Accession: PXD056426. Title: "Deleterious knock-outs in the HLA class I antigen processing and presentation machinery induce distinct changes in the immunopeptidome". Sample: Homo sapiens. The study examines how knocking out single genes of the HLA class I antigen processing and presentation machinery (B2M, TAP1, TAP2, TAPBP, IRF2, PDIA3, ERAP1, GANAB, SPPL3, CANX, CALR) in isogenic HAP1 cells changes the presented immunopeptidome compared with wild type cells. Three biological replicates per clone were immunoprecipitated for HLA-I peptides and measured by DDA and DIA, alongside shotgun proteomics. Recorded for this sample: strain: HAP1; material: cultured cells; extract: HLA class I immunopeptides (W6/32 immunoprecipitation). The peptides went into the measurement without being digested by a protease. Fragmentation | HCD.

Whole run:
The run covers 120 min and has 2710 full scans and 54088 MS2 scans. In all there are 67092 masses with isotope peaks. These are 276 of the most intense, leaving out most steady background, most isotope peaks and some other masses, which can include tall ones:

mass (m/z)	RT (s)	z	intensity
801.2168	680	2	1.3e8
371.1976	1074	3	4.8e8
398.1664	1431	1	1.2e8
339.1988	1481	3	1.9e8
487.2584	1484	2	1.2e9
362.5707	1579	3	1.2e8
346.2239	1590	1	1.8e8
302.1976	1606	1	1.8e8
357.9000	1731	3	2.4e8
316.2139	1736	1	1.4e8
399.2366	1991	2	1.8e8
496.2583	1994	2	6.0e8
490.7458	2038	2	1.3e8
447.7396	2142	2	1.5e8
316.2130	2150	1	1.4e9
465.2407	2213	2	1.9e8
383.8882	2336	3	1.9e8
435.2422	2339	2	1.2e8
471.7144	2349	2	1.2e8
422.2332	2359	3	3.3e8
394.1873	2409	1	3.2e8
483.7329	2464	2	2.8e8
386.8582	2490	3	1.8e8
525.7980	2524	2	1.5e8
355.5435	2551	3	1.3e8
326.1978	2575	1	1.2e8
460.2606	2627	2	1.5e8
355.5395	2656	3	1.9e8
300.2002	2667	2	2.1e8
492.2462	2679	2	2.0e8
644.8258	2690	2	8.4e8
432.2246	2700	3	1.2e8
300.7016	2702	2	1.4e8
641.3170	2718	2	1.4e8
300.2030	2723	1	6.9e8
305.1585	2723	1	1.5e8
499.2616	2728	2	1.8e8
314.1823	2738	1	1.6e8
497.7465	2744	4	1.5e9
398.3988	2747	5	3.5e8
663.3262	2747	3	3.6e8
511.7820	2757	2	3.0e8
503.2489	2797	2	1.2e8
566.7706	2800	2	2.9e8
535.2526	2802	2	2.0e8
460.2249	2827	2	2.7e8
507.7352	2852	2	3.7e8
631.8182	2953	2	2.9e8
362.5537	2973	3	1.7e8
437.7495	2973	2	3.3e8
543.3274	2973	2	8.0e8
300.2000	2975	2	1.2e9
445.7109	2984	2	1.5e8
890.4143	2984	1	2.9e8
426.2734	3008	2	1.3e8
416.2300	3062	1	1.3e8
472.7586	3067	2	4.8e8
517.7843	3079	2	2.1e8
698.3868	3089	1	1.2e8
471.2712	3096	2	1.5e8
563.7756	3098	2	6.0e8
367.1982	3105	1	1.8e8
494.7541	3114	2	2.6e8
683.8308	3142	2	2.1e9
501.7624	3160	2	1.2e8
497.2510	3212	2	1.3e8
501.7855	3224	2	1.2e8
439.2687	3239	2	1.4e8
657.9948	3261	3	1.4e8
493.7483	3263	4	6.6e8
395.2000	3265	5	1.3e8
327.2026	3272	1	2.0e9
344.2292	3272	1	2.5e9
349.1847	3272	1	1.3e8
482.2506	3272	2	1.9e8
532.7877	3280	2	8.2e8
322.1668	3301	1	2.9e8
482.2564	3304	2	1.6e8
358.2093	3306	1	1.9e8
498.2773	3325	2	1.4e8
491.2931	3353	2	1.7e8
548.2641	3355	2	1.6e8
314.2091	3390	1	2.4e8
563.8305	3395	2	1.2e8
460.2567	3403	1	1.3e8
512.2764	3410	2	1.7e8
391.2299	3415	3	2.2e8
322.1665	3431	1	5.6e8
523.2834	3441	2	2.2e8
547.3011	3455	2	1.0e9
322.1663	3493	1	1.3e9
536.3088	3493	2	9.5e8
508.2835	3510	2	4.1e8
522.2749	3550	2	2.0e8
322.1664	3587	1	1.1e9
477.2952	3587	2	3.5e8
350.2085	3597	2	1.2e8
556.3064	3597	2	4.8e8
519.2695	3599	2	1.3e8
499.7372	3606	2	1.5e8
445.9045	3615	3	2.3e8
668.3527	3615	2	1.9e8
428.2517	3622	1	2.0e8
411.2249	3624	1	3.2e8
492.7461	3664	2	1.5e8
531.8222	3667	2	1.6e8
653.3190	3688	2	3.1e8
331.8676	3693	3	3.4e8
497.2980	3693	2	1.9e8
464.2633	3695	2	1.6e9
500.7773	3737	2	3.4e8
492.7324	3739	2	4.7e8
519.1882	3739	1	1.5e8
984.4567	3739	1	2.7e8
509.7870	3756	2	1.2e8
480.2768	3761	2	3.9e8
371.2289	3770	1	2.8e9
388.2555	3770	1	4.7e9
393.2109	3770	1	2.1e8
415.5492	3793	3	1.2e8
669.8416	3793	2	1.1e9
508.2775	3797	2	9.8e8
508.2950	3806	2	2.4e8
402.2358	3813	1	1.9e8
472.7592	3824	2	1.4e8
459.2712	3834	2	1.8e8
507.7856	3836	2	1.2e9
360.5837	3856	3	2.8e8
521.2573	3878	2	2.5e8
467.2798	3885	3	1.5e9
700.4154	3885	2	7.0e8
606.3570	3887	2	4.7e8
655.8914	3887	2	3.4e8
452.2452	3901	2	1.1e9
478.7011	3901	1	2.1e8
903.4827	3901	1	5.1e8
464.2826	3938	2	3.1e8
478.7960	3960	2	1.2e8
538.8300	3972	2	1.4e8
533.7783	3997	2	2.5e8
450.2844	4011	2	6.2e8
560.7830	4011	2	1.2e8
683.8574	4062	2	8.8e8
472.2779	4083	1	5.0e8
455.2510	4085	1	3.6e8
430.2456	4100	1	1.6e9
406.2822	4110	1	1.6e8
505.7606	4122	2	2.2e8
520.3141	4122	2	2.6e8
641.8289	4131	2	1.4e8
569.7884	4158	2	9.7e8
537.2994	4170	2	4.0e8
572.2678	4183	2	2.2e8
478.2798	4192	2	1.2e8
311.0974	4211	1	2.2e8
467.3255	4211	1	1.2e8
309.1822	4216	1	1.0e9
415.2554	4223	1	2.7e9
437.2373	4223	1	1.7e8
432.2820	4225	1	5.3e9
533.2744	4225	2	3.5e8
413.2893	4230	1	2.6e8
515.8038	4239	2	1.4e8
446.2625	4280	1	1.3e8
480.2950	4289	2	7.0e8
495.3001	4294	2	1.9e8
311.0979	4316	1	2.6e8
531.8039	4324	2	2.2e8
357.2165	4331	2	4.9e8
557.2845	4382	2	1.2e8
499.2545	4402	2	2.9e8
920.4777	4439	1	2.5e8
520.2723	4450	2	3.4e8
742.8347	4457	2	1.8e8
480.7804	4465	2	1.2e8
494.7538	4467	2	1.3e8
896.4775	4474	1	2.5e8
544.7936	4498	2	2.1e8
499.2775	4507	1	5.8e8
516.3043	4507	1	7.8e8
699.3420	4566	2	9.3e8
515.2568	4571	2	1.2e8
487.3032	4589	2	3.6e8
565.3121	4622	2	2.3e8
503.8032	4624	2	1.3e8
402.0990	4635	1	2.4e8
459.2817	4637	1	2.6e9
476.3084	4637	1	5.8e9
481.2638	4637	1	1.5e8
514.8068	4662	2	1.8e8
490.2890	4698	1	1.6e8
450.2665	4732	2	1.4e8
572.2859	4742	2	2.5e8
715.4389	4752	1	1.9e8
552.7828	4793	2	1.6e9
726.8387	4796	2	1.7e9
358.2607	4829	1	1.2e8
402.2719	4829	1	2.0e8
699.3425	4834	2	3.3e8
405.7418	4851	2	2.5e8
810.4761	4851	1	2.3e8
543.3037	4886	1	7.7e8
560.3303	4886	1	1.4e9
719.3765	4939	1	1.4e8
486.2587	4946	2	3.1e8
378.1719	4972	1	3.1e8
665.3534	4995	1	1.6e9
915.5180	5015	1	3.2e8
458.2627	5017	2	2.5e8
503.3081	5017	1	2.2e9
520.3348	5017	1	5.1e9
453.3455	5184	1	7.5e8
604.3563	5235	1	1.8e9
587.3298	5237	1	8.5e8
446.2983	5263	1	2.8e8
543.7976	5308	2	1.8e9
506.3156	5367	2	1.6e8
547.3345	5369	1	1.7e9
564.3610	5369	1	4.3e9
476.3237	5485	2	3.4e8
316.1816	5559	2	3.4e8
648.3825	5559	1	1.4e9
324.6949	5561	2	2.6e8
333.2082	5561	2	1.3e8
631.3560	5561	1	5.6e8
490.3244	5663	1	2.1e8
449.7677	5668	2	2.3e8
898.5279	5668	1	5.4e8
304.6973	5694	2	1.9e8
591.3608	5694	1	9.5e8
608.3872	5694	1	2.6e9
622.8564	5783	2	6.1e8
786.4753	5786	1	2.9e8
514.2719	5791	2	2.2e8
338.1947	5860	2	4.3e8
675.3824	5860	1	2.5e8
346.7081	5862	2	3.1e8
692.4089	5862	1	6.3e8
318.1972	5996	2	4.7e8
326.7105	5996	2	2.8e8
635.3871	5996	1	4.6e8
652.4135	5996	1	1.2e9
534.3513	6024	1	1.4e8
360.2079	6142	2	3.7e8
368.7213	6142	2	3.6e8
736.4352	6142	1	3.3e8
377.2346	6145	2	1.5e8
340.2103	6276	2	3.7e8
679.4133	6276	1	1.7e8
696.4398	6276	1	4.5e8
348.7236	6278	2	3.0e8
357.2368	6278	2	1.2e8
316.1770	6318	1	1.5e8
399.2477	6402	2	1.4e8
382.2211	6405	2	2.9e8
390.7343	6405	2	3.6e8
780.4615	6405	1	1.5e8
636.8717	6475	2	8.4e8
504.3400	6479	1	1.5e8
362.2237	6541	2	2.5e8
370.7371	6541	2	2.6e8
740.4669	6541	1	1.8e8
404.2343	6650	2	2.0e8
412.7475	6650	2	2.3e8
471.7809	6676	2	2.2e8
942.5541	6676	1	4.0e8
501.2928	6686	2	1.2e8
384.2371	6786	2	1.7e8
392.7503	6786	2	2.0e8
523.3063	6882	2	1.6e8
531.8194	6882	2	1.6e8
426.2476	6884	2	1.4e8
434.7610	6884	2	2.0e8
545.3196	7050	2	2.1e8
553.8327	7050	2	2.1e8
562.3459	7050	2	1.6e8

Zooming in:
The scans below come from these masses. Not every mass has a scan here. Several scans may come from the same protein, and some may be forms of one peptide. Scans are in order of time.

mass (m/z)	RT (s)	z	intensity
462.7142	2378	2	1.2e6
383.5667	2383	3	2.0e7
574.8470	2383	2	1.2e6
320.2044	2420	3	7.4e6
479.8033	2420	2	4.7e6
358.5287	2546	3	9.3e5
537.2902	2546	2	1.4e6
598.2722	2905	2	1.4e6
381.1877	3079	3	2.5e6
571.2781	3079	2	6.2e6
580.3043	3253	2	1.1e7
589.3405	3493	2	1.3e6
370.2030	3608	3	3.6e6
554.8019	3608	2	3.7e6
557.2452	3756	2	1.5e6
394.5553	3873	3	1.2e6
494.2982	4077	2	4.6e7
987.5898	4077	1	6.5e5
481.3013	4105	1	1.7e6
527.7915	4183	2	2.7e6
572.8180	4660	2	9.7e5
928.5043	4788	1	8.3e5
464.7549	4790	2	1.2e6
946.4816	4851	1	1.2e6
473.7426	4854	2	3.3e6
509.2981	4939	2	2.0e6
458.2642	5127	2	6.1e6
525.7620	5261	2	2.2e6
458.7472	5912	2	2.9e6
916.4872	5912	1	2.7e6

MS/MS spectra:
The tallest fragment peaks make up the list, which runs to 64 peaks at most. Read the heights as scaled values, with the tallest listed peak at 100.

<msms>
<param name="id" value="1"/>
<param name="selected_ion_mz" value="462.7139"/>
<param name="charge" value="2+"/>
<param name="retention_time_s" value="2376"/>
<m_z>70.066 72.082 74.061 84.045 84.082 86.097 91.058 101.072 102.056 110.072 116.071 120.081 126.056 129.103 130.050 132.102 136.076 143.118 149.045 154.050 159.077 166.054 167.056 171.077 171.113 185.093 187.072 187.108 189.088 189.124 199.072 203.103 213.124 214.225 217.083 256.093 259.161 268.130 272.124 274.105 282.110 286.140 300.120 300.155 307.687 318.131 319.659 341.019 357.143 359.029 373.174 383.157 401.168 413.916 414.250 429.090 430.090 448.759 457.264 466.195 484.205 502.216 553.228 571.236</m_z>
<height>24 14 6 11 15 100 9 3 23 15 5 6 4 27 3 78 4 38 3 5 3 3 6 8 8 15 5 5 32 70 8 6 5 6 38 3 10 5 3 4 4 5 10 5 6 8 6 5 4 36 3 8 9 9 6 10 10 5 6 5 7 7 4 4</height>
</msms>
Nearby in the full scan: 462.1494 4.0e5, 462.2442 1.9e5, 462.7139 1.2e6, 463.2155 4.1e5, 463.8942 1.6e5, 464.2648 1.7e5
Matches:
1) SETTTSEGL - 95%
Peak labels: 74.061 immonium T, 84.045 immonium E-H2O, 86.097 immonium L/I, 102.056 immonium E, 132.102 y1, 159.077 internal-EG-CO, 171.113 y2-H2O, 185.093 internal-TT-H2O, 187.072 internal-EG, 189.088 a2, 189.124 y2, 199.072 b2-H2O, 203.103 internal-TT, 217.083 b2, 256.093 internal-SEG-H2O, 274.105 internal-SEG, 300.120 b3-H2O, 300.155 y3-H2O, 318.131 b3, 401.168 b4-H2O, 502.216 b5-H2O

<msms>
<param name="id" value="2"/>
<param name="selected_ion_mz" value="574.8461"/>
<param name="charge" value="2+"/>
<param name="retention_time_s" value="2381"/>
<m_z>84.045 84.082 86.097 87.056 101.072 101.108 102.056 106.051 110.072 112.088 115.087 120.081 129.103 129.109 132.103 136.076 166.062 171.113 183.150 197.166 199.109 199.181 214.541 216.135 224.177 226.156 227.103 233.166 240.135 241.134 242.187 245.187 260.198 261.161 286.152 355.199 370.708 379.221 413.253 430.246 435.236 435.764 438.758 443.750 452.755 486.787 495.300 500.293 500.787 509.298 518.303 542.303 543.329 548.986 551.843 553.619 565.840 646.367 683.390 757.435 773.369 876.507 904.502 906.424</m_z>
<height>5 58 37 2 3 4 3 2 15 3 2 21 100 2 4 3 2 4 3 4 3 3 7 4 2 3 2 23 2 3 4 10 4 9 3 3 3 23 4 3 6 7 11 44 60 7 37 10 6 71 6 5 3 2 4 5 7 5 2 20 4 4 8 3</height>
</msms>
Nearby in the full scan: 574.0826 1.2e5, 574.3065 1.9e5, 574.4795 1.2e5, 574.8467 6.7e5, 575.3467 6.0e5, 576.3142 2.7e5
Matches:
1) REKQSKFIL - 98%
Peak labels: 84.045 immonium E-H2O, 84.082 immonium K-NH3, 86.097 immonium L/I, 101.072 immonium Q, 101.108 immonium K, 102.056 immonium E, 112.088 immonium R-NH3, 120.081 immonium F, 132.103 y1, 216.135 internal-SK, 233.166 internal-FI-CO, 245.187 y2, 261.161 internal-FI, 286.152 b2, 370.708 b6-NH3 2+, 379.221 b6 2+, 443.750 b7-H2O 2+, 452.755 b7 2+, 500.293 b8-H2O 2+, 500.787 b8-NH3 2+, 509.298 b8 2+, 542.303 b4, 565.840 p-H2O 2+, 757.435 b6, 876.507 a7, 904.502 b7

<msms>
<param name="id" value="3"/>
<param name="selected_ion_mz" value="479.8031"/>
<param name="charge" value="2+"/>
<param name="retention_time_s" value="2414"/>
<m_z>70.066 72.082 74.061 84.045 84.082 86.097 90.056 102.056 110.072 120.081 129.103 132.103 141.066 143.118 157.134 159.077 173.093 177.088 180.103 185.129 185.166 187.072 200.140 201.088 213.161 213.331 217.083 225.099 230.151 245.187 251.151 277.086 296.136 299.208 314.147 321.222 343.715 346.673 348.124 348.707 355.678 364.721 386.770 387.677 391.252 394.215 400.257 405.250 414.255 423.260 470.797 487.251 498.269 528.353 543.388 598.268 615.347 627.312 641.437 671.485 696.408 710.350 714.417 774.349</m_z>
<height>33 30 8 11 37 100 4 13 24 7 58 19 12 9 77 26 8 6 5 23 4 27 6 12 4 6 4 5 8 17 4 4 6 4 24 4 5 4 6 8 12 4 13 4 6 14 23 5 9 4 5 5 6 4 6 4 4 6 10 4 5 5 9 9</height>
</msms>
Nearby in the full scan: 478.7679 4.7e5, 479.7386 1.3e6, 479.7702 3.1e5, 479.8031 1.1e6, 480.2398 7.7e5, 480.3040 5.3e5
Matches:
1) GETKAKVLL - 99%
Peak labels: 72.082 immonium V, 74.061 immonium T, 84.045 immonium E-H2O, 84.082 immonium K-NH3, 86.097 immonium L/I, 102.056 immonium E, 132.103 y1, 159.077 a2, 187.072 b2, 245.187 y2, 299.208 internal-AKV, 348.707 b7-H2O 2+, 386.770 y7 2+, 405.250 b8-H2O 2+, 414.255 b8 2+, 470.797 p-H2O 2+, 487.251 b5, 543.388 y5, 615.347 b6, 671.485 y6, 696.408 b7-H2O, 714.417 b7

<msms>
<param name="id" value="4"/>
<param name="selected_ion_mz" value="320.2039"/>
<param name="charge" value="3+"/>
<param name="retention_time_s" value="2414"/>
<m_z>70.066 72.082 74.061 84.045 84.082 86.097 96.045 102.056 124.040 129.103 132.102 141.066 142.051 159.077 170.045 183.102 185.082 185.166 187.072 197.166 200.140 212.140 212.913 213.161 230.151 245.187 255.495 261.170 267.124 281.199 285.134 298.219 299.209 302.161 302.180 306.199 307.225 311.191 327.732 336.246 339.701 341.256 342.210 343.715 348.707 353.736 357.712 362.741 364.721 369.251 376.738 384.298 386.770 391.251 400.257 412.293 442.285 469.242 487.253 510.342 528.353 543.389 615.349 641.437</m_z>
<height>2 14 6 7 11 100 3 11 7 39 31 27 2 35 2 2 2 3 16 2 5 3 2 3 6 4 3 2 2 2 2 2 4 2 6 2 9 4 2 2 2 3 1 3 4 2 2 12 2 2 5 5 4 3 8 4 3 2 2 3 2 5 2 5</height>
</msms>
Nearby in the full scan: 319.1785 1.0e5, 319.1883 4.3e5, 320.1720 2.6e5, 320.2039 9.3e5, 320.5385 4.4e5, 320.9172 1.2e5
Same neutral mass as scan 3, in a different charge state and at about the same time. Shared peaks include scan 3's b2, b5, b6, y1, y2, y5 and y7 2+.
Matches:
1) GETKAKVLL - 99%
Peak labels: 72.082 immonium V, 74.061 immonium T, 84.045 immonium E-H2O, 84.082 immonium K-NH3, 86.097 immonium L/I, 102.056 immonium E, 132.102 y1, 159.077 a2, 185.166 internal-VL-CO, 187.072 b2, 200.140 internal-KA, 212.140 internal-TK-H2O, 213.161 internal-VL, 230.151 internal-TK, 245.187 y2, 299.209 internal-AKV, 327.732 y6-NH3 2+, 336.246 y6 2+, 341.256 internal-KVL, 348.707 b7-H2O 2+, 357.712 b7 2+, 386.770 y7 2+, 412.293 internal-AKVL, 442.285 y8-H2O 2+, 469.242 b5-H2O, 487.253 b5, 543.389 y5, 615.349 b6

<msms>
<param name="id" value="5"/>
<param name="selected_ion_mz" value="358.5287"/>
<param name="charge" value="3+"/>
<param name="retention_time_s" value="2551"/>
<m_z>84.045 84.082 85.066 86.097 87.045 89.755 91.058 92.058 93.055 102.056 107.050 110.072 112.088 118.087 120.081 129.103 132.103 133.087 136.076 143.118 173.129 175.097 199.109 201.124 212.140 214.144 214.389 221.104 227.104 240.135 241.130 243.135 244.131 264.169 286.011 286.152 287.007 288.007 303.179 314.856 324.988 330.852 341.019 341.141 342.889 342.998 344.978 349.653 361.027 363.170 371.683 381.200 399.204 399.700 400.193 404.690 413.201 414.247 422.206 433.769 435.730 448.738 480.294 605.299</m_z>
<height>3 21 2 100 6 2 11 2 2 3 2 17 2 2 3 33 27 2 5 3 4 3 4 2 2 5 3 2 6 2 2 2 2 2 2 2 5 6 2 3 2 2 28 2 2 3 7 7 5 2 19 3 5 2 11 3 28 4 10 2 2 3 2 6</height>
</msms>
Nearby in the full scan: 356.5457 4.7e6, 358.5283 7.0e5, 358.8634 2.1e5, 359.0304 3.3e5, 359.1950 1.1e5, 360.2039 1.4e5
Matches:
1) KM(ox)SEIHTVL - 98%
Peak labels: 84.045 immonium E-H2O, 84.082 immonium K-NH3, 86.097 immonium L/I, 102.056 immonium E, 110.072 immonium H, 132.103 y1, 173.129 internal-TV-CO, 201.124 internal-TV, 212.140 b2-CH4SO, 243.135 internal-EI, 363.170 b3, 371.683 b6 2+, 413.201 b7-H2O 2+, 422.206 b7 2+, 605.299 b5

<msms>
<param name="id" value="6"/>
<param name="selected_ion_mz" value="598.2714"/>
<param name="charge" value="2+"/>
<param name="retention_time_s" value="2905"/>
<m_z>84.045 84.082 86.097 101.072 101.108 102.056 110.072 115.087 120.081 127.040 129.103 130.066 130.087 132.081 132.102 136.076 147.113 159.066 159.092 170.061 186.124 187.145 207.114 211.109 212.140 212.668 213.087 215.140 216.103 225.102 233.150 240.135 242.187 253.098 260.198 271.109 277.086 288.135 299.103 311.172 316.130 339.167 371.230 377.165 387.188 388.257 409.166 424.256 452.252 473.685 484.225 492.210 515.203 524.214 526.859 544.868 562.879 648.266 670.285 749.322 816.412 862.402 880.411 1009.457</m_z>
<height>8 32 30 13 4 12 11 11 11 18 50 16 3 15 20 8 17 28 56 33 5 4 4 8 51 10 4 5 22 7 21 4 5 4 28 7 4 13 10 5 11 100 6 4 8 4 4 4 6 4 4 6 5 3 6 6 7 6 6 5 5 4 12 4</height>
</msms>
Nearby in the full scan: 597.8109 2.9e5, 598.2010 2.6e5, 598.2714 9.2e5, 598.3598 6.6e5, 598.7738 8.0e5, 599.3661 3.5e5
Matches:
1) WEGKADM(ox)ETL - 90%
Peak labels: 84.045 immonium E-H2O, 84.082 immonium K-NH3, 86.097 immonium L/I, 101.108 immonium K, 102.056 immonium E, 132.102 y1, 159.092 immonium W, 215.140 y2-H2O, 233.150 y2, 288.135 a2, 316.130 b2, 409.166 b7-NH3 2+, 473.685 b8-NH3 2+, 484.225 b4-NH3, 524.214 b9-NH3 2+, 670.285 b6-NH3, 816.412 y8-CH4SO, 862.402 y8-H2O, 880.411 y8, 1009.457 y9

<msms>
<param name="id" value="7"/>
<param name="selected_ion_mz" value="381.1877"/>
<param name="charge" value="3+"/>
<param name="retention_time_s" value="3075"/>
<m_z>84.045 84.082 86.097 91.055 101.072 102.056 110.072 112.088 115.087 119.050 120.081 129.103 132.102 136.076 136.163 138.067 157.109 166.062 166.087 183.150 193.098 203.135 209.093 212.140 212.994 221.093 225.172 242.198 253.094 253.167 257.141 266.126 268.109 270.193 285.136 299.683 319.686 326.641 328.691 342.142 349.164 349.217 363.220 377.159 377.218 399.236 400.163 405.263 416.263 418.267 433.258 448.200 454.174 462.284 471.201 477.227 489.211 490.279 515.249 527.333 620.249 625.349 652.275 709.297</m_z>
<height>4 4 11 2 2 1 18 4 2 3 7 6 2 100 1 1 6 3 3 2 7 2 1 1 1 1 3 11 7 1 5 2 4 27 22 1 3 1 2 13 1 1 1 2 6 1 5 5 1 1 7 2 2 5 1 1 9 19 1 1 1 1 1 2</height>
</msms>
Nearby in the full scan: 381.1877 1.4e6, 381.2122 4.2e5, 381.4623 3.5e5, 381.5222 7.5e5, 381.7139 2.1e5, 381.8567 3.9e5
Matches:
1) RLYGYFHDA - 99%
Peak labels: 86.097 immonium L/I, 110.072 immonium H, 112.088 immonium R-NH3, 120.081 immonium F, 136.076 immonium Y, 193.098 internal-YG-CO, 221.093 internal-YG, 242.198 a2, 253.094 internal-HD, 253.167 b2-NH3, 257.141 internal-FH-CO, 270.193 b2, 285.136 internal-FH, 326.641 y5 2+, 342.142 y3, 400.163 internal-FHD, 405.263 a3, 433.258 b3, 448.200 internal-YFH, 462.284 a4, 471.201 y4-H2O, 489.211 y4, 490.279 b4, 652.275 y5, 709.297 y6

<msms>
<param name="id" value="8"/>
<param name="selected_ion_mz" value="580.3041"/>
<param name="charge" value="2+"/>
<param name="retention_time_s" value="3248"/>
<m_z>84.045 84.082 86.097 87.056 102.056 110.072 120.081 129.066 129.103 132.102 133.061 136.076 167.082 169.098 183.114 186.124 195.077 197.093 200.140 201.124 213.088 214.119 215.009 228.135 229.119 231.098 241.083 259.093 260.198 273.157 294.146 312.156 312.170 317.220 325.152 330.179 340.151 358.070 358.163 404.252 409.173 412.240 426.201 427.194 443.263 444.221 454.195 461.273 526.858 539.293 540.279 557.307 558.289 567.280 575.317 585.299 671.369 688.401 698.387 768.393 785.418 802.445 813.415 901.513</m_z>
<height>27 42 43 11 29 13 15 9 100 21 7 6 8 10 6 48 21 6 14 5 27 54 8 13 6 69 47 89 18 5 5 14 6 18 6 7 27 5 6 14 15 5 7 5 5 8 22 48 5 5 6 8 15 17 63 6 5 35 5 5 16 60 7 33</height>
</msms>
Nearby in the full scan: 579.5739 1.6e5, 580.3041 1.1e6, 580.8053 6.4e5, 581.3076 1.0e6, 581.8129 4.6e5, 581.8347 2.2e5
Matches:
1) EEVNLNGSGKL - 99%
Peak labels: 84.045 immonium E-H2O, 84.082 immonium K-NH3, 86.097 immonium L/I, 87.056 immonium N, 102.056 a1, 132.102 y1, 186.124 internal-GK, 200.140 internal-NL-CO, 201.124 internal-EV-CO, 214.119 internal-VN, 228.135 internal-NL, 229.119 internal-EV, 231.098 a2, 241.083 b2-H2O, 259.093 b2, 260.198 y2, 273.157 internal-SGK, 317.220 y3, 330.179 internal-GSGK, 340.151 b3-H2O, 358.163 b3, 404.252 y4, 443.263 y5-H2O, 454.195 b4-H2O, 461.273 y5, 557.307 y6-H2O, 558.289 y6-NH3, 567.280 b5-H2O, 575.317 y6, 671.369 y7-NH3, 688.401 y7, 785.418 y8-NH3, 802.445 y8, 901.513 y9

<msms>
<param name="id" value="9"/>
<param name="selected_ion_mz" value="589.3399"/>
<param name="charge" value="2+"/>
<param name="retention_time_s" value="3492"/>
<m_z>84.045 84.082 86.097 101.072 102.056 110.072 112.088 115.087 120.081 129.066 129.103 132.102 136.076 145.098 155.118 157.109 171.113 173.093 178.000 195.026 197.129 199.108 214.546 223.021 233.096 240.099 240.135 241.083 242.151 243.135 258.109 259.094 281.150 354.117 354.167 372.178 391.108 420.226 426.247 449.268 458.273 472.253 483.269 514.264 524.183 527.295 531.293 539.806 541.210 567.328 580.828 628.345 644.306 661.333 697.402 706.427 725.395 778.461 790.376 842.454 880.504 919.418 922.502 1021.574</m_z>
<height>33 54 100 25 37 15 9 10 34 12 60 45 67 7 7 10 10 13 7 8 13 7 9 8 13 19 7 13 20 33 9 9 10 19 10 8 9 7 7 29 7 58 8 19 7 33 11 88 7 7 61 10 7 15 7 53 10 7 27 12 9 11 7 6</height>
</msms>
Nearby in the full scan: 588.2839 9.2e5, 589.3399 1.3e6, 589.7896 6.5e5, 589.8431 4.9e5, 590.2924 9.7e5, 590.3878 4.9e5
Matches:
1) RVTDVGIRYV - 99%
Peak labels: 86.097 immonium L/I, 112.088 immonium R-NH3, 136.076 immonium Y, 281.150 y2, 420.226 y3-NH3, 449.268 b8 2+, 472.253 b4, 580.828 p-NH3 2+, 628.345 b6, 706.427 y6, 880.504 b8-NH3, 922.502 y8, 1021.574 y9
Looks chimeric with: KEANAFEEQL/2 at m/z 589.79, with 132.102 y1, 514.264 b5, 661.333 b6, 790.376 b7, 919.418 b8

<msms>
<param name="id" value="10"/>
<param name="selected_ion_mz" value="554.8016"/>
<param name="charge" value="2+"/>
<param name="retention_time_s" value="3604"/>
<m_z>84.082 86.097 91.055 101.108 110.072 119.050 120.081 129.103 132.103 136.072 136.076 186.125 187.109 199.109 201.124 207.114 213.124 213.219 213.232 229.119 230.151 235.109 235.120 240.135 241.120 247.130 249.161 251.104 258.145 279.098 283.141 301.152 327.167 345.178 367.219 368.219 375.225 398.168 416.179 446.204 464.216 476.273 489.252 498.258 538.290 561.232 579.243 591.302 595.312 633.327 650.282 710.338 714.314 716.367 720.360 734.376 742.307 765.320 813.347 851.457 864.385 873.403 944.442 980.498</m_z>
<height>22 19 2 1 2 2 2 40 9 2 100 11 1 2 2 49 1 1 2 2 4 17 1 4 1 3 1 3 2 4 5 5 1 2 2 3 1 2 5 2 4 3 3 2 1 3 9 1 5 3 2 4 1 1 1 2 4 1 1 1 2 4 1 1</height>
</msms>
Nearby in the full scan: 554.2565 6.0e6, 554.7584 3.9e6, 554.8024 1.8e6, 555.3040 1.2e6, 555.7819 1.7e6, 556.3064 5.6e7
Matches:
1) KEFLDTKDL - 99%
Peak labels: 84.082 immonium K-NH3, 86.097 immonium L/I, 101.108 a1, 120.081 immonium F, 132.103 y1, 229.119 y2-H2O, 230.151 a2, 240.135 b2-H2O, 241.120 b2-NH3, 247.130 y2, 258.145 b2, 375.225 y3, 476.273 y4, 489.252 b8 2+, 591.302 y5, 633.327 b5, 716.367 b6-H2O, 734.376 b6, 851.457 y7, 980.498 y8

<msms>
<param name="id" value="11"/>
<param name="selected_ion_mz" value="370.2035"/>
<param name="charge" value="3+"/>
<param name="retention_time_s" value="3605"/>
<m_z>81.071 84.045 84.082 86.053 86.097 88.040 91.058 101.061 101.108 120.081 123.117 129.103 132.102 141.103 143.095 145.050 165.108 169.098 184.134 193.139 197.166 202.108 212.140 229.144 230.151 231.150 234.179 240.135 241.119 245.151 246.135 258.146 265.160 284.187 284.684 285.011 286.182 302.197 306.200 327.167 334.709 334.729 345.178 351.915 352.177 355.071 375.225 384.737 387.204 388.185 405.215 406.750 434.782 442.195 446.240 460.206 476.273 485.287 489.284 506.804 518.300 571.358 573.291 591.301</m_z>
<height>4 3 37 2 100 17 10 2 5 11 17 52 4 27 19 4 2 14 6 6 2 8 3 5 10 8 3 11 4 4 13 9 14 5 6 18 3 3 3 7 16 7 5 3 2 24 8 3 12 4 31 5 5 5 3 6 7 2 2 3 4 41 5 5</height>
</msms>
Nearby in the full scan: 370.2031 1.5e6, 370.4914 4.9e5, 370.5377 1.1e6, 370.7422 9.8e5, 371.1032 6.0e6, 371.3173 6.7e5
The same neutral mass as scan 10, at another charge and at about the same time. The peaks in common include that scan's b2, y1, y3, y4 and y5.
Matches:
1) KEFLDTKDL - 99%
Peak labels: 84.045 immonium E-H2O, 84.082 immonium K-NH3, 86.097 immonium L/I, 88.040 immonium D, 101.108 a1, 120.081 immonium F, 132.102 y1, 230.151 a2, 240.135 b2-H2O, 241.119 b2-NH3, 258.146 b2, 327.167 internal-DTK-H2O, 345.178 internal-DTK, 375.225 y3, 387.204 b3-H2O, 388.185 b3-NH3, 405.215 b3, 460.206 internal-DTKD, 476.273 y4, 518.300 b4, 573.291 y5-H2O, 591.301 y5

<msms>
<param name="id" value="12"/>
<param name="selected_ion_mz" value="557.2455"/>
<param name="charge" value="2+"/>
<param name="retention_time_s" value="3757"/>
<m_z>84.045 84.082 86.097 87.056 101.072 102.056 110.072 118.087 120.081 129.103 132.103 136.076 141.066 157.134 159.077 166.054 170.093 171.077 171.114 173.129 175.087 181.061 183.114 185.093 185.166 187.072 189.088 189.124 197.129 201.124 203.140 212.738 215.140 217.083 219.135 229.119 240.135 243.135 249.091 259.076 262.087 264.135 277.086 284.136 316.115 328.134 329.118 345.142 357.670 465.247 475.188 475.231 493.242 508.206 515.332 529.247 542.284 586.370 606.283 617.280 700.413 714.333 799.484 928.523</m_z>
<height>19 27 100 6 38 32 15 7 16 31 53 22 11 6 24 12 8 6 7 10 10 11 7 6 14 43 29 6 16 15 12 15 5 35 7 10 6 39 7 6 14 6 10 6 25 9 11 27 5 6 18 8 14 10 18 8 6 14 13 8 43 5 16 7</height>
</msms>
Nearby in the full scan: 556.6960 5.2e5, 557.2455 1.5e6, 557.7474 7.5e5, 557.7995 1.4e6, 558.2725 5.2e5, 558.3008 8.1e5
Matches:
1) SEQYPTM(ox)EL - 99%
Peak labels: 84.045 immonium E-H2O, 86.097 immonium L/I, 101.072 immonium Q, 102.056 immonium E, 132.103 y1, 136.076 immonium Y, 189.088 a2, 217.083 b2, 243.135 y2-H2O, 345.142 b3, 475.188 internal-PTM(ox)E, 508.206 b4, 542.284 y5-CH4SO, 606.283 y5

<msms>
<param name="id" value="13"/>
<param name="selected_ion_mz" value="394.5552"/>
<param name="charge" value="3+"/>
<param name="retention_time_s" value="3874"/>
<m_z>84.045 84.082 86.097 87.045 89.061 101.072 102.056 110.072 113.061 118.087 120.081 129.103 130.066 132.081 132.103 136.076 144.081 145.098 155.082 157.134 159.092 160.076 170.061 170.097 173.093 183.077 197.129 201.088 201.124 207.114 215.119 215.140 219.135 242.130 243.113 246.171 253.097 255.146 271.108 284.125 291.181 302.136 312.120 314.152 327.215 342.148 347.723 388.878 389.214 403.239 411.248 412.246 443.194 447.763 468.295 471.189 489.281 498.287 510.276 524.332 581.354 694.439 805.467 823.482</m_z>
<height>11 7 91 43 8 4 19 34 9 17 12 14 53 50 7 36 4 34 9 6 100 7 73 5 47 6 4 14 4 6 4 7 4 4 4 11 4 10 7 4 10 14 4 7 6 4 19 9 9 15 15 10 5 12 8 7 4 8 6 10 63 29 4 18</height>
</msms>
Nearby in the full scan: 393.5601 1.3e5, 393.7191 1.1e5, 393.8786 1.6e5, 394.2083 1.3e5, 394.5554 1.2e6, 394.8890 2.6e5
Matches:
1) WTAELGIRHV - 99%
Peak labels: 84.045 immonium E-H2O, 86.097 immonium L/I, 102.056 immonium E, 110.072 immonium H, 118.087 y1, 145.098 internal-TA-CO, 155.082 internal-TA-H2O, 159.092 immonium W, 173.093 internal-TA, 183.077 internal-AE-H2O, 201.088 internal-AE, 255.146 y2, 284.125 internal-TAE-H2O, 291.181 y5 2+, 302.136 internal-TAE, 327.215 internal-GIR, 347.723 y6 2+, 388.878 p-NH3 3+, 389.214 p-NH3 3+ 13C, 403.239 y7-H2O 2+, 411.248 y3, 412.246 y7 2+, 447.763 y8 2+, 489.281 y9-H2O 2+, 498.287 y9 2+, 524.332 y4, 581.354 y5, 694.439 y6, 805.467 y7-H2O, 823.482 y7

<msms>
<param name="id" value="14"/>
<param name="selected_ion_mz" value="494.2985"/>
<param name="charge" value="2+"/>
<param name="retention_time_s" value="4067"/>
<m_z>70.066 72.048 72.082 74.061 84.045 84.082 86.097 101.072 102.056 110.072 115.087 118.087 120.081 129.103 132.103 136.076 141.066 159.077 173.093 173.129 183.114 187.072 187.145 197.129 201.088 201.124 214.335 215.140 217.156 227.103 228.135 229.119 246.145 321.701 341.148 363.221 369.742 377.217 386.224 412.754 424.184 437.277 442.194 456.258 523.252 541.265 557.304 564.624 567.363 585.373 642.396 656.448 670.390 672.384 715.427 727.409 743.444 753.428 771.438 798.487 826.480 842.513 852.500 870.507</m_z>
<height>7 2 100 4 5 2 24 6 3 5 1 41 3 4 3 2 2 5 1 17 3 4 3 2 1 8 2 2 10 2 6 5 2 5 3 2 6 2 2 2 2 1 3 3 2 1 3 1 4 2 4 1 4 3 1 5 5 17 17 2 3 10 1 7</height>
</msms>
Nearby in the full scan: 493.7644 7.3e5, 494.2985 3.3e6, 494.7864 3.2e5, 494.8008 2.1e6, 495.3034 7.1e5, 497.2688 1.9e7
Matches:
1) GEIRTITVV - 99%
Peak labels: 72.082 immonium V, 74.061 immonium T, 84.045 immonium E-H2O, 86.097 immonium L/I, 102.056 immonium E, 118.087 y1, 159.077 a2, 173.129 internal-TV-CO, 183.114 internal-TV-H2O, 187.072 b2, 187.145 internal-TI-CO, 197.129 internal-TI-H2O, 201.124 internal-TV, 215.140 internal-TI, 217.156 y2, 377.217 b7-H2O 2+, 386.224 b7 2+, 456.258 b4, 557.304 b5, 642.396 a6, 670.390 b6, 743.444 a7, 753.428 b7-H2O, 771.438 b7, 842.513 a8, 852.500 b8-H2O, 870.507 b8

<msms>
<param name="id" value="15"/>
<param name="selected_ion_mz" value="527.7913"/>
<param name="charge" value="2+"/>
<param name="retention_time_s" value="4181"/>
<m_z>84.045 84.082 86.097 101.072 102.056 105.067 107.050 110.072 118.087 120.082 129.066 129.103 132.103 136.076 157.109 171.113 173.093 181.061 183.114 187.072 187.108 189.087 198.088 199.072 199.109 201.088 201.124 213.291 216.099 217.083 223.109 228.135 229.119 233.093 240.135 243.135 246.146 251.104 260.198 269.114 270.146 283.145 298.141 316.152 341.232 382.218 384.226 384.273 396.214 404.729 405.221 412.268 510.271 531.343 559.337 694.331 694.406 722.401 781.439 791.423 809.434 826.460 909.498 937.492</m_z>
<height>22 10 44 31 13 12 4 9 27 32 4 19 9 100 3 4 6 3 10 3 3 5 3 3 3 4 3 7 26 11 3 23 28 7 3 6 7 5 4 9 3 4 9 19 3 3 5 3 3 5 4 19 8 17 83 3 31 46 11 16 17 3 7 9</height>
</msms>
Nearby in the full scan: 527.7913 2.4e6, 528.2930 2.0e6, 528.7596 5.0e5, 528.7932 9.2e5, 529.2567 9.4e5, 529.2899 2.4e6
Matches:
1) RLAAFYSQV - 99%
Peak labels: 84.045 immonium Q-NH3, 86.097 immonium L/I, 101.072 immonium Q, 118.087 y1, 120.082 immonium F, 136.076 immonium Y, 198.088 internal-SQ-H2O, 216.099 internal-SQ, 223.109 internal-YS-CO, 228.135 y2-H2O, 229.119 y2-NH3, 233.093 internal-YS-H2O, 246.146 y2, 251.104 internal-YS, 316.152 y3-NH3, 341.232 b3, 384.273 a4, 396.214 b7-H2O 2+, 405.221 b7 2+, 412.268 b4, 531.343 a5, 559.337 b5, 694.406 a6, 722.401 b6, 781.439 a7, 791.423 b7-H2O, 809.434 b7, 909.498 a8, 937.492 b8

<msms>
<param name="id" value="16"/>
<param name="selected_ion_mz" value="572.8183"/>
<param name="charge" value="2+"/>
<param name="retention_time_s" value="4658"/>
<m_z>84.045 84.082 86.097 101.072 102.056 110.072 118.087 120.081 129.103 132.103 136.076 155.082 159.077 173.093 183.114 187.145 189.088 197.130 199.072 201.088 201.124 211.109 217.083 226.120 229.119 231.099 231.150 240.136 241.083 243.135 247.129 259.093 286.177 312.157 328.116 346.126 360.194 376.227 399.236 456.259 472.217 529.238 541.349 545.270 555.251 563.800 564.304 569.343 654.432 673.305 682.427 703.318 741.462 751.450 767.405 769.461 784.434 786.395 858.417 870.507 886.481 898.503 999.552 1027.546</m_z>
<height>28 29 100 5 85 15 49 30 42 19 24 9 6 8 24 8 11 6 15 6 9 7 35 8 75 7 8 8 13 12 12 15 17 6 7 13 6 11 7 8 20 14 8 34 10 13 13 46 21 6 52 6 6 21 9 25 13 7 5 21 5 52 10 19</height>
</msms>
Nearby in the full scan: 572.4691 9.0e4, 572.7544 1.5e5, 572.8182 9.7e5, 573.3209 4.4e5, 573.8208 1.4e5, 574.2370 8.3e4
Matches:
1) REIGLLSEEV - 99%
Peak labels: 84.045 immonium E-H2O, 86.097 immonium L/I, 102.056 immonium E, 118.087 y1, 183.114 internal-LS-H2O, 189.088 internal-SE-CO, 199.072 internal-SE-H2O, 201.124 internal-LS, 217.083 internal-SE, 229.119 y2-H2O, 231.099 internal-EE-CO, 241.083 internal-EE-H2O, 243.135 internal-EI, 247.129 y2, 259.093 internal-EE, 328.116 internal-SEE-H2O, 346.126 internal-SEE, 376.227 b7-H2O 2+, 399.236 b3, 456.259 b4, 541.349 a5, 564.304 p-NH3 2+, 569.343 b5, 654.432 a6, 682.427 b6, 741.462 a7, 751.450 b7-H2O, 769.461 b7, 870.507 a8, 898.503 b8, 999.552 a9, 1027.546 b9

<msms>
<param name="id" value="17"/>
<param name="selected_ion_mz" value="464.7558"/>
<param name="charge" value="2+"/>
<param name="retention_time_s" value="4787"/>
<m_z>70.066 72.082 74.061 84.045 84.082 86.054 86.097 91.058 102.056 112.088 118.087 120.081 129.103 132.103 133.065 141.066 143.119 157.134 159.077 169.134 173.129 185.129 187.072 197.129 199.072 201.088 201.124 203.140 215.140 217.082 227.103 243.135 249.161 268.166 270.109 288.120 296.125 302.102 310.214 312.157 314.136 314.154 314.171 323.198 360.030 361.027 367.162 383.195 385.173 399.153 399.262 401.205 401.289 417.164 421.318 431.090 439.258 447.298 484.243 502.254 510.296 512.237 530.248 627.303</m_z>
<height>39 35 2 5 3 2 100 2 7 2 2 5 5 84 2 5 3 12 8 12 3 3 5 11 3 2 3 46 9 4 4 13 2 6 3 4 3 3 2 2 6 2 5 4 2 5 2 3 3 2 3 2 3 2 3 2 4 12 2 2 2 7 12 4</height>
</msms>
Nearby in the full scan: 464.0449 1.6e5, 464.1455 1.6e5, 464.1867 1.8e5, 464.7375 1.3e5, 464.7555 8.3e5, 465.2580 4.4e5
Matches:
1) LEASEPVAL - 99%
Peak labels: 70.066 immonium P, 72.082 immonium V, 84.045 immonium E-H2O, 86.097 immonium L/I, 102.056 immonium E, 132.103 y1, 141.066 internal-AS-H2O, 159.077 internal-AS, 169.134 internal-PV-CO, 185.129 y2-H2O, 197.129 internal-PV, 199.072 internal-SE-H2O, 201.088 internal-EA, 203.140 y2, 215.140 a2, 217.082 internal-SE, 227.103 internal-EP, 243.135 b2, 268.166 internal-PVA, 270.109 internal-EAS-H2O, 288.120 internal-EAS, 296.125 internal-SEP-H2O, 314.136 internal-SEP, 314.171 b3, 383.195 b4-H2O, 385.173 internal-ASEP, 399.262 y4, 401.205 b4, 417.164 internal-EASE, 502.254 a5, 510.296 y5-H2O, 512.237 b5-H2O, 530.248 b5, 627.303 b6

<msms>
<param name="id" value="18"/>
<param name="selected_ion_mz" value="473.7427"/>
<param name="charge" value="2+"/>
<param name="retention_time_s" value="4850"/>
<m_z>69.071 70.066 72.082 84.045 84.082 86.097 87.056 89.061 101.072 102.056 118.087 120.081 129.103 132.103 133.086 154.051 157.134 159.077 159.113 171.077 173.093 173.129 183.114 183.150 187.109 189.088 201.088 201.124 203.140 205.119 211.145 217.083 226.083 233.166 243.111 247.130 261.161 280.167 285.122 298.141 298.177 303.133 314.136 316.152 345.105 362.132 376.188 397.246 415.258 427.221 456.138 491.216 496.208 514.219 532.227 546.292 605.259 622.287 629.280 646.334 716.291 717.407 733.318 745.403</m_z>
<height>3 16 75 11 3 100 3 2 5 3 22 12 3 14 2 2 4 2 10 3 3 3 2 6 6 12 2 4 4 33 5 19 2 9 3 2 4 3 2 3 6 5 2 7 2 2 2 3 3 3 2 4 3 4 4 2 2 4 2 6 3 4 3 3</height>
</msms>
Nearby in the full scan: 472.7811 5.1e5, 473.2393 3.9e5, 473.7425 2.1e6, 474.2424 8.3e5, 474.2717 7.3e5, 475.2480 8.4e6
Matches:
1) SEVTDPLSV - 99%
Peak labels: 70.066 immonium P, 72.082 immonium V, 84.045 immonium E-H2O, 86.097 immonium L/I, 102.056 immonium E, 118.087 y1, 173.129 internal-VT-CO, 183.114 internal-VT-H2O, 183.150 internal-PL-CO, 187.109 y2-H2O, 189.088 a2, 201.124 internal-VT, 205.119 y2, 211.145 internal-PL, 217.083 b2, 280.167 internal-PLS-H2O, 298.141 b3-H2O, 298.177 internal-PLS, 314.136 internal-TDP, 316.152 b3, 397.246 y4-H2O, 415.258 y4, 427.221 internal-TDPL, 514.219 b5-H2O, 532.227 b5, 629.280 b6

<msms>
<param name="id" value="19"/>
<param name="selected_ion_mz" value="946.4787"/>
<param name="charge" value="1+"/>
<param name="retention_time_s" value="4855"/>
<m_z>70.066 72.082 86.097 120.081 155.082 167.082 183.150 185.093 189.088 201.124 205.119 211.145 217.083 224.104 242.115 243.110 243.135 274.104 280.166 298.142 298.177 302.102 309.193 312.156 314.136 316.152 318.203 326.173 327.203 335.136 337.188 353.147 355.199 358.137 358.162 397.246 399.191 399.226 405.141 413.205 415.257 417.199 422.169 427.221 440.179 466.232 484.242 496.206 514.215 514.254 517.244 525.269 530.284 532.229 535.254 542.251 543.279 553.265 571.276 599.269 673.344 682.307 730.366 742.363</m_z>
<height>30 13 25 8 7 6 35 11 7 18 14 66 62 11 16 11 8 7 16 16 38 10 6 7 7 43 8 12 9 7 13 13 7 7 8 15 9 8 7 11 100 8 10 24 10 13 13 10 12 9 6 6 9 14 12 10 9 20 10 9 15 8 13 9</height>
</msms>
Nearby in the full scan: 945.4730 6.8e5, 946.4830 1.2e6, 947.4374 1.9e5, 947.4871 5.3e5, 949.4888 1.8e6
The same neutral mass as scan 18, at another charge and at about the same time. The peaks in common include that scan's b2, b3, b5, y2 and y4.
Matches:
1) SEVTDPLSV - 99%
Peak labels: 70.066 immonium P, 72.082 immonium V, 86.097 immonium L/I, 189.088 a2, 205.119 y2, 217.083 b2, 280.166 internal-PLS-H2O, 298.177 internal-PLS, 314.136 internal-TDP, 316.152 b3, 318.203 y3, 326.173 internal-DPL, 397.246 y4-H2O, 399.191 b4-H2O, 413.205 internal-VTDP, 415.257 y4, 417.199 b4, 427.221 internal-TDPL, 514.215 b5-H2O, 530.284 y5, 532.229 b5, 742.363 b7

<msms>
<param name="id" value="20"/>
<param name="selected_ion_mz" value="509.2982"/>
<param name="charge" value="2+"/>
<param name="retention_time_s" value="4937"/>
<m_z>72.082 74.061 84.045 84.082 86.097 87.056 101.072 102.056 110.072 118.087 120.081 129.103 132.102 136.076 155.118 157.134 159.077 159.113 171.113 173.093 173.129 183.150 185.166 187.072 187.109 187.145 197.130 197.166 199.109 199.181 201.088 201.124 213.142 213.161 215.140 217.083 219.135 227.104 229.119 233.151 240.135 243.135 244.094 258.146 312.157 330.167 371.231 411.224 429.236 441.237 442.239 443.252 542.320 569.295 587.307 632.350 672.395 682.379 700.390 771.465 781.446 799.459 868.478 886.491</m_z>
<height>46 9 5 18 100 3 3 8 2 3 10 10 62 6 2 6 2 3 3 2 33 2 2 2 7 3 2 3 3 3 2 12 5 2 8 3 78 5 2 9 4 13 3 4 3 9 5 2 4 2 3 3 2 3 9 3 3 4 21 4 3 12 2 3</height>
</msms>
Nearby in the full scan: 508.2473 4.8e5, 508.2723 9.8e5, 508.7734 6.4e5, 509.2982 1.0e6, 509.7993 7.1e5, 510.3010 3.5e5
Matches:
1) KELSELVSI - 99%
Peak labels: 72.082 immonium V, 84.045 immonium E-H2O, 84.082 immonium K-NH3, 86.097 immonium L/I, 102.056 immonium E, 132.102 y1, 159.113 internal-VS-CO, 185.166 internal-LV-CO, 187.109 internal-VS, 201.124 y2-H2O, 213.161 internal-LV, 215.140 internal-EL-CO, 217.083 internal-SE, 219.135 y2, 240.135 b2-H2O, 243.135 internal-EL, 258.146 b2, 312.157 internal-ELS-H2O, 330.167 internal-ELS, 371.231 b3, 429.236 internal-SELV, 441.237 b4-NH3, 443.252 internal-LSEL, 542.320 y5-H2O, 569.295 b5-H2O, 587.307 b5, 672.395 a6, 682.379 b6-H2O, 700.390 b6, 771.465 a7, 781.446 b7-H2O, 799.459 b7, 868.478 b8-H2O, 886.491 b8

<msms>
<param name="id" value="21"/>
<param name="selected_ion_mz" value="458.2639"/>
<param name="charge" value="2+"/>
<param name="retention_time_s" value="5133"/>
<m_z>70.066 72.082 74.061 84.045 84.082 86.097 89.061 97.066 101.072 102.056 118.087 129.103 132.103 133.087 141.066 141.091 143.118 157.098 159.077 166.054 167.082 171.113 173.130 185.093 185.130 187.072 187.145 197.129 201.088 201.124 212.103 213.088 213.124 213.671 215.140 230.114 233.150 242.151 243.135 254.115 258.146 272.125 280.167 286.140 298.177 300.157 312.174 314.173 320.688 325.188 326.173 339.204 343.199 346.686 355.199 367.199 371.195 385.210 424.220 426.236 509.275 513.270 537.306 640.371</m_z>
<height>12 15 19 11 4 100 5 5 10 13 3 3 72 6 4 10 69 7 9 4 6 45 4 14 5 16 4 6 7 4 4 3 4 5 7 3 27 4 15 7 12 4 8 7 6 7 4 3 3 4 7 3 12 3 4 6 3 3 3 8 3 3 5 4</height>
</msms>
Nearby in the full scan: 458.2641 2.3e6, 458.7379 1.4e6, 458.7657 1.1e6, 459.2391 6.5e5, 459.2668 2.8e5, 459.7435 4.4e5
Matches:
1) GLSAPTISGL - 50%
2) SPSIQLASL - 20%
3) none of these - 30%
Different peptides fit this precursor.
Peak labels under the best match: 70.066 immonium P, 74.061 immonium T, 86.097 immonium L/I, 132.103 y1, 141.066 internal-SA-H2O, 143.118 a2, 159.077 internal-SA, 171.113 b2, 173.130 internal-LS-CO, 187.145 internal-TI-CO, 197.129 internal-TI-H2O, 201.124 internal-LS, 215.140 internal-TI, 258.146 b3, 426.236 b5, 509.275 b6-H2O, 640.371 b7

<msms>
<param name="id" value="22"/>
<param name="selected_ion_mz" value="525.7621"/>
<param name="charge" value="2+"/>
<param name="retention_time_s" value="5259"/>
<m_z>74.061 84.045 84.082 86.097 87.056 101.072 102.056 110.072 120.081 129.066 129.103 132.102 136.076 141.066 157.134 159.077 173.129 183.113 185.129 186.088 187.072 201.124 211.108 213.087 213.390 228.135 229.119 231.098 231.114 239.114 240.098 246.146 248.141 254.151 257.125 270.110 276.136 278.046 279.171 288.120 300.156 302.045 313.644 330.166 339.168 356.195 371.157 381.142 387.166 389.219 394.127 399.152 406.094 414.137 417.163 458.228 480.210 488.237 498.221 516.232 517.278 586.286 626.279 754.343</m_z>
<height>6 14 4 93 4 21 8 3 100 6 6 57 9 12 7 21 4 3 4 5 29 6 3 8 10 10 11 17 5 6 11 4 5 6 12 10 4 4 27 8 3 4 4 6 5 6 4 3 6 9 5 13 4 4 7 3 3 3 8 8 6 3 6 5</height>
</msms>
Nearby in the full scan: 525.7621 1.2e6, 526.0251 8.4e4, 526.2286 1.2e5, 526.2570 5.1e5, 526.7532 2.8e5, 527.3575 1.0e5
Matches:
1) GETEVQQFL - 99%
Peak labels: 74.061 immonium T, 84.045 immonium E-H2O, 86.097 immonium L/I, 101.072 immonium Q, 102.056 immonium E, 120.081 immonium F, 132.102 y1, 159.077 a2, 187.072 b2, 201.124 internal-EV-CO, 211.108 internal-EV-H2O, 213.087 internal-ET-H2O, 228.135 internal-VQ, 229.119 internal-EV, 231.098 internal-ET, 248.141 internal-QF-CO, 257.125 internal-QQ, 270.110 b3-H2O, 276.136 internal-QF, 279.171 y2, 288.120 b3, 330.166 internal-TEV, 356.195 internal-VQQ, 389.219 y3-H2O, 399.152 b4-H2O, 417.163 b4, 458.228 internal-TEVQ, 488.237 a5, 498.221 b5-H2O, 516.232 b5, 517.278 y4-H2O, 626.279 b6-H2O, 754.343 b7-H2O

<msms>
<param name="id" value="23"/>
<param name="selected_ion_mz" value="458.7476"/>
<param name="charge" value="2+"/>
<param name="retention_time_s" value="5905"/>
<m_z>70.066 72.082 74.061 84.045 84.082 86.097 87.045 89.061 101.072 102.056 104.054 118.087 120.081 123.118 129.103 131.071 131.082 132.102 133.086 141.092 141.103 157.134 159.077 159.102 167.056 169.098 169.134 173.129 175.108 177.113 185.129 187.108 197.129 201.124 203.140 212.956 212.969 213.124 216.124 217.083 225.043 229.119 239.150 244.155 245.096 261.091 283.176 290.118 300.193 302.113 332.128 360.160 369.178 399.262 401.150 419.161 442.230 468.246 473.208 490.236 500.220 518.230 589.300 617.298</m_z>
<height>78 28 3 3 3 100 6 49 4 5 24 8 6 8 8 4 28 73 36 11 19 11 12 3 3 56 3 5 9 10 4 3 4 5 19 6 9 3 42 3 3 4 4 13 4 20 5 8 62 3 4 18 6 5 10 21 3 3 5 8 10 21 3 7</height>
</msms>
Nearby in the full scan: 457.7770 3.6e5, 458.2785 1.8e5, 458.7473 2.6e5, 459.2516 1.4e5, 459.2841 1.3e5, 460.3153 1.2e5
Matches:
1) SAMEVVPAL - 99%
Peak labels: 70.066 immonium P, 72.082 immonium V, 84.045 immonium E-H2O, 86.097 immonium L/I, 102.056 immonium E, 104.054 immonium M, 131.082 a2, 132.102 y1, 141.103 internal-PA-CO, 159.077 b2, 169.098 internal-PA, 169.134 internal-VP-CO, 185.129 y2-H2O, 197.129 internal-VP, 201.124 internal-EV-CO, 203.140 y2, 229.119 internal-EV, 261.091 internal-ME, 290.118 b3, 300.193 y3, 332.128 internal-AME, 360.160 internal-MEV, 399.262 y4, 401.150 b4-H2O, 419.161 b4, 490.236 a5, 500.220 b5-H2O, 518.230 b5, 589.300 a6, 617.298 b6

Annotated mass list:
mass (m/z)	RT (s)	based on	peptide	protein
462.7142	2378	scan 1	SETTTSEGL	KANSL1
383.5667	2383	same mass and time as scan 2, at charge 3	REKQSKFIL	AURKA
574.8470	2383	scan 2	REKQSKFIL	AURKA
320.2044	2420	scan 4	GETKAKVLL	MTHFD1
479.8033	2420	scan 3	GETKAKVLL	MTHFD1
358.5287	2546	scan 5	KM(ox)SEIHTVL	ARHGAP5
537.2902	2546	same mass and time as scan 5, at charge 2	KM(ox)SEIHTVL	ARHGAP5
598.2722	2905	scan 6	WEGKADM(ox)ETL	TARS1
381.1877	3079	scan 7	RLYGYFHDA	AURKA
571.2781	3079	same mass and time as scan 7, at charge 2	RLYGYFHDA	AURKA
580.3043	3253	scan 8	EEVNLNGSGKL	CCT4
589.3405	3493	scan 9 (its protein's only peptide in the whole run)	RVTDVGIRYV	FBXL7 (rests on one peptide)
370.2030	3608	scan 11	KEFLDTKDL	PLCL2
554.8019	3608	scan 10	KEFLDTKDL	PLCL2
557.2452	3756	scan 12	SEQYPTM(ox)EL	PLCL2
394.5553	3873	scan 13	WTAELGIRHV	UBE2S
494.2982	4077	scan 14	GEIRTITVV	RBM22
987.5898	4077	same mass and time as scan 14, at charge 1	GEIRTITVV	RBM22
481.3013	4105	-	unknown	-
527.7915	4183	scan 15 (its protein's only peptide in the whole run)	RLAAFYSQV	LMF2 (rests on one peptide)
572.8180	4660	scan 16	REIGLLSEEV	MTHFD1
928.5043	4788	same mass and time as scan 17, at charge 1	LEASEPVAL	ARRDC4
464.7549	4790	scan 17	LEASEPVAL	ARRDC4
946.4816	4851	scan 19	SEVTDPLSV	PEX5
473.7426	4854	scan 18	SEVTDPLSV	PEX5
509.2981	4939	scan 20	KELSELVSI	PLCL2
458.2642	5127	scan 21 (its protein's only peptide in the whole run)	GLSAPTISGL (uncertain)	MTMR11, if the peptide is right (rests on one peptide)
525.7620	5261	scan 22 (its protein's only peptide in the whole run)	GETEVQQFL	TMCO6 (rests on one peptide)
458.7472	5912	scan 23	SAMEVVPAL	FBXO21
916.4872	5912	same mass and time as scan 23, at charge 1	SAMEVVPAL	FBXO21

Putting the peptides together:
- Scans 2 and 7: 2 peptides of Aurora kinase A (AURKA, O14965). These scans cover residues 151-159 and 195-203 of its 403 residues.
- Scans 3, 4 and 16: 2 peptides of C-1-tetrahydrofolate synthase, cytoplasmic (MTHFD1, P11586). These scans cover residues 336-345 and 349-357 of its 935 residues.
- Scans 10, 11, 12 and 20: 3 peptides of Inactive phospholipase C-like protein 2 (PLCL2, Q9UPR0). These scans cover residues 355-363, 616-624 and 981-989 of its 1127 residues.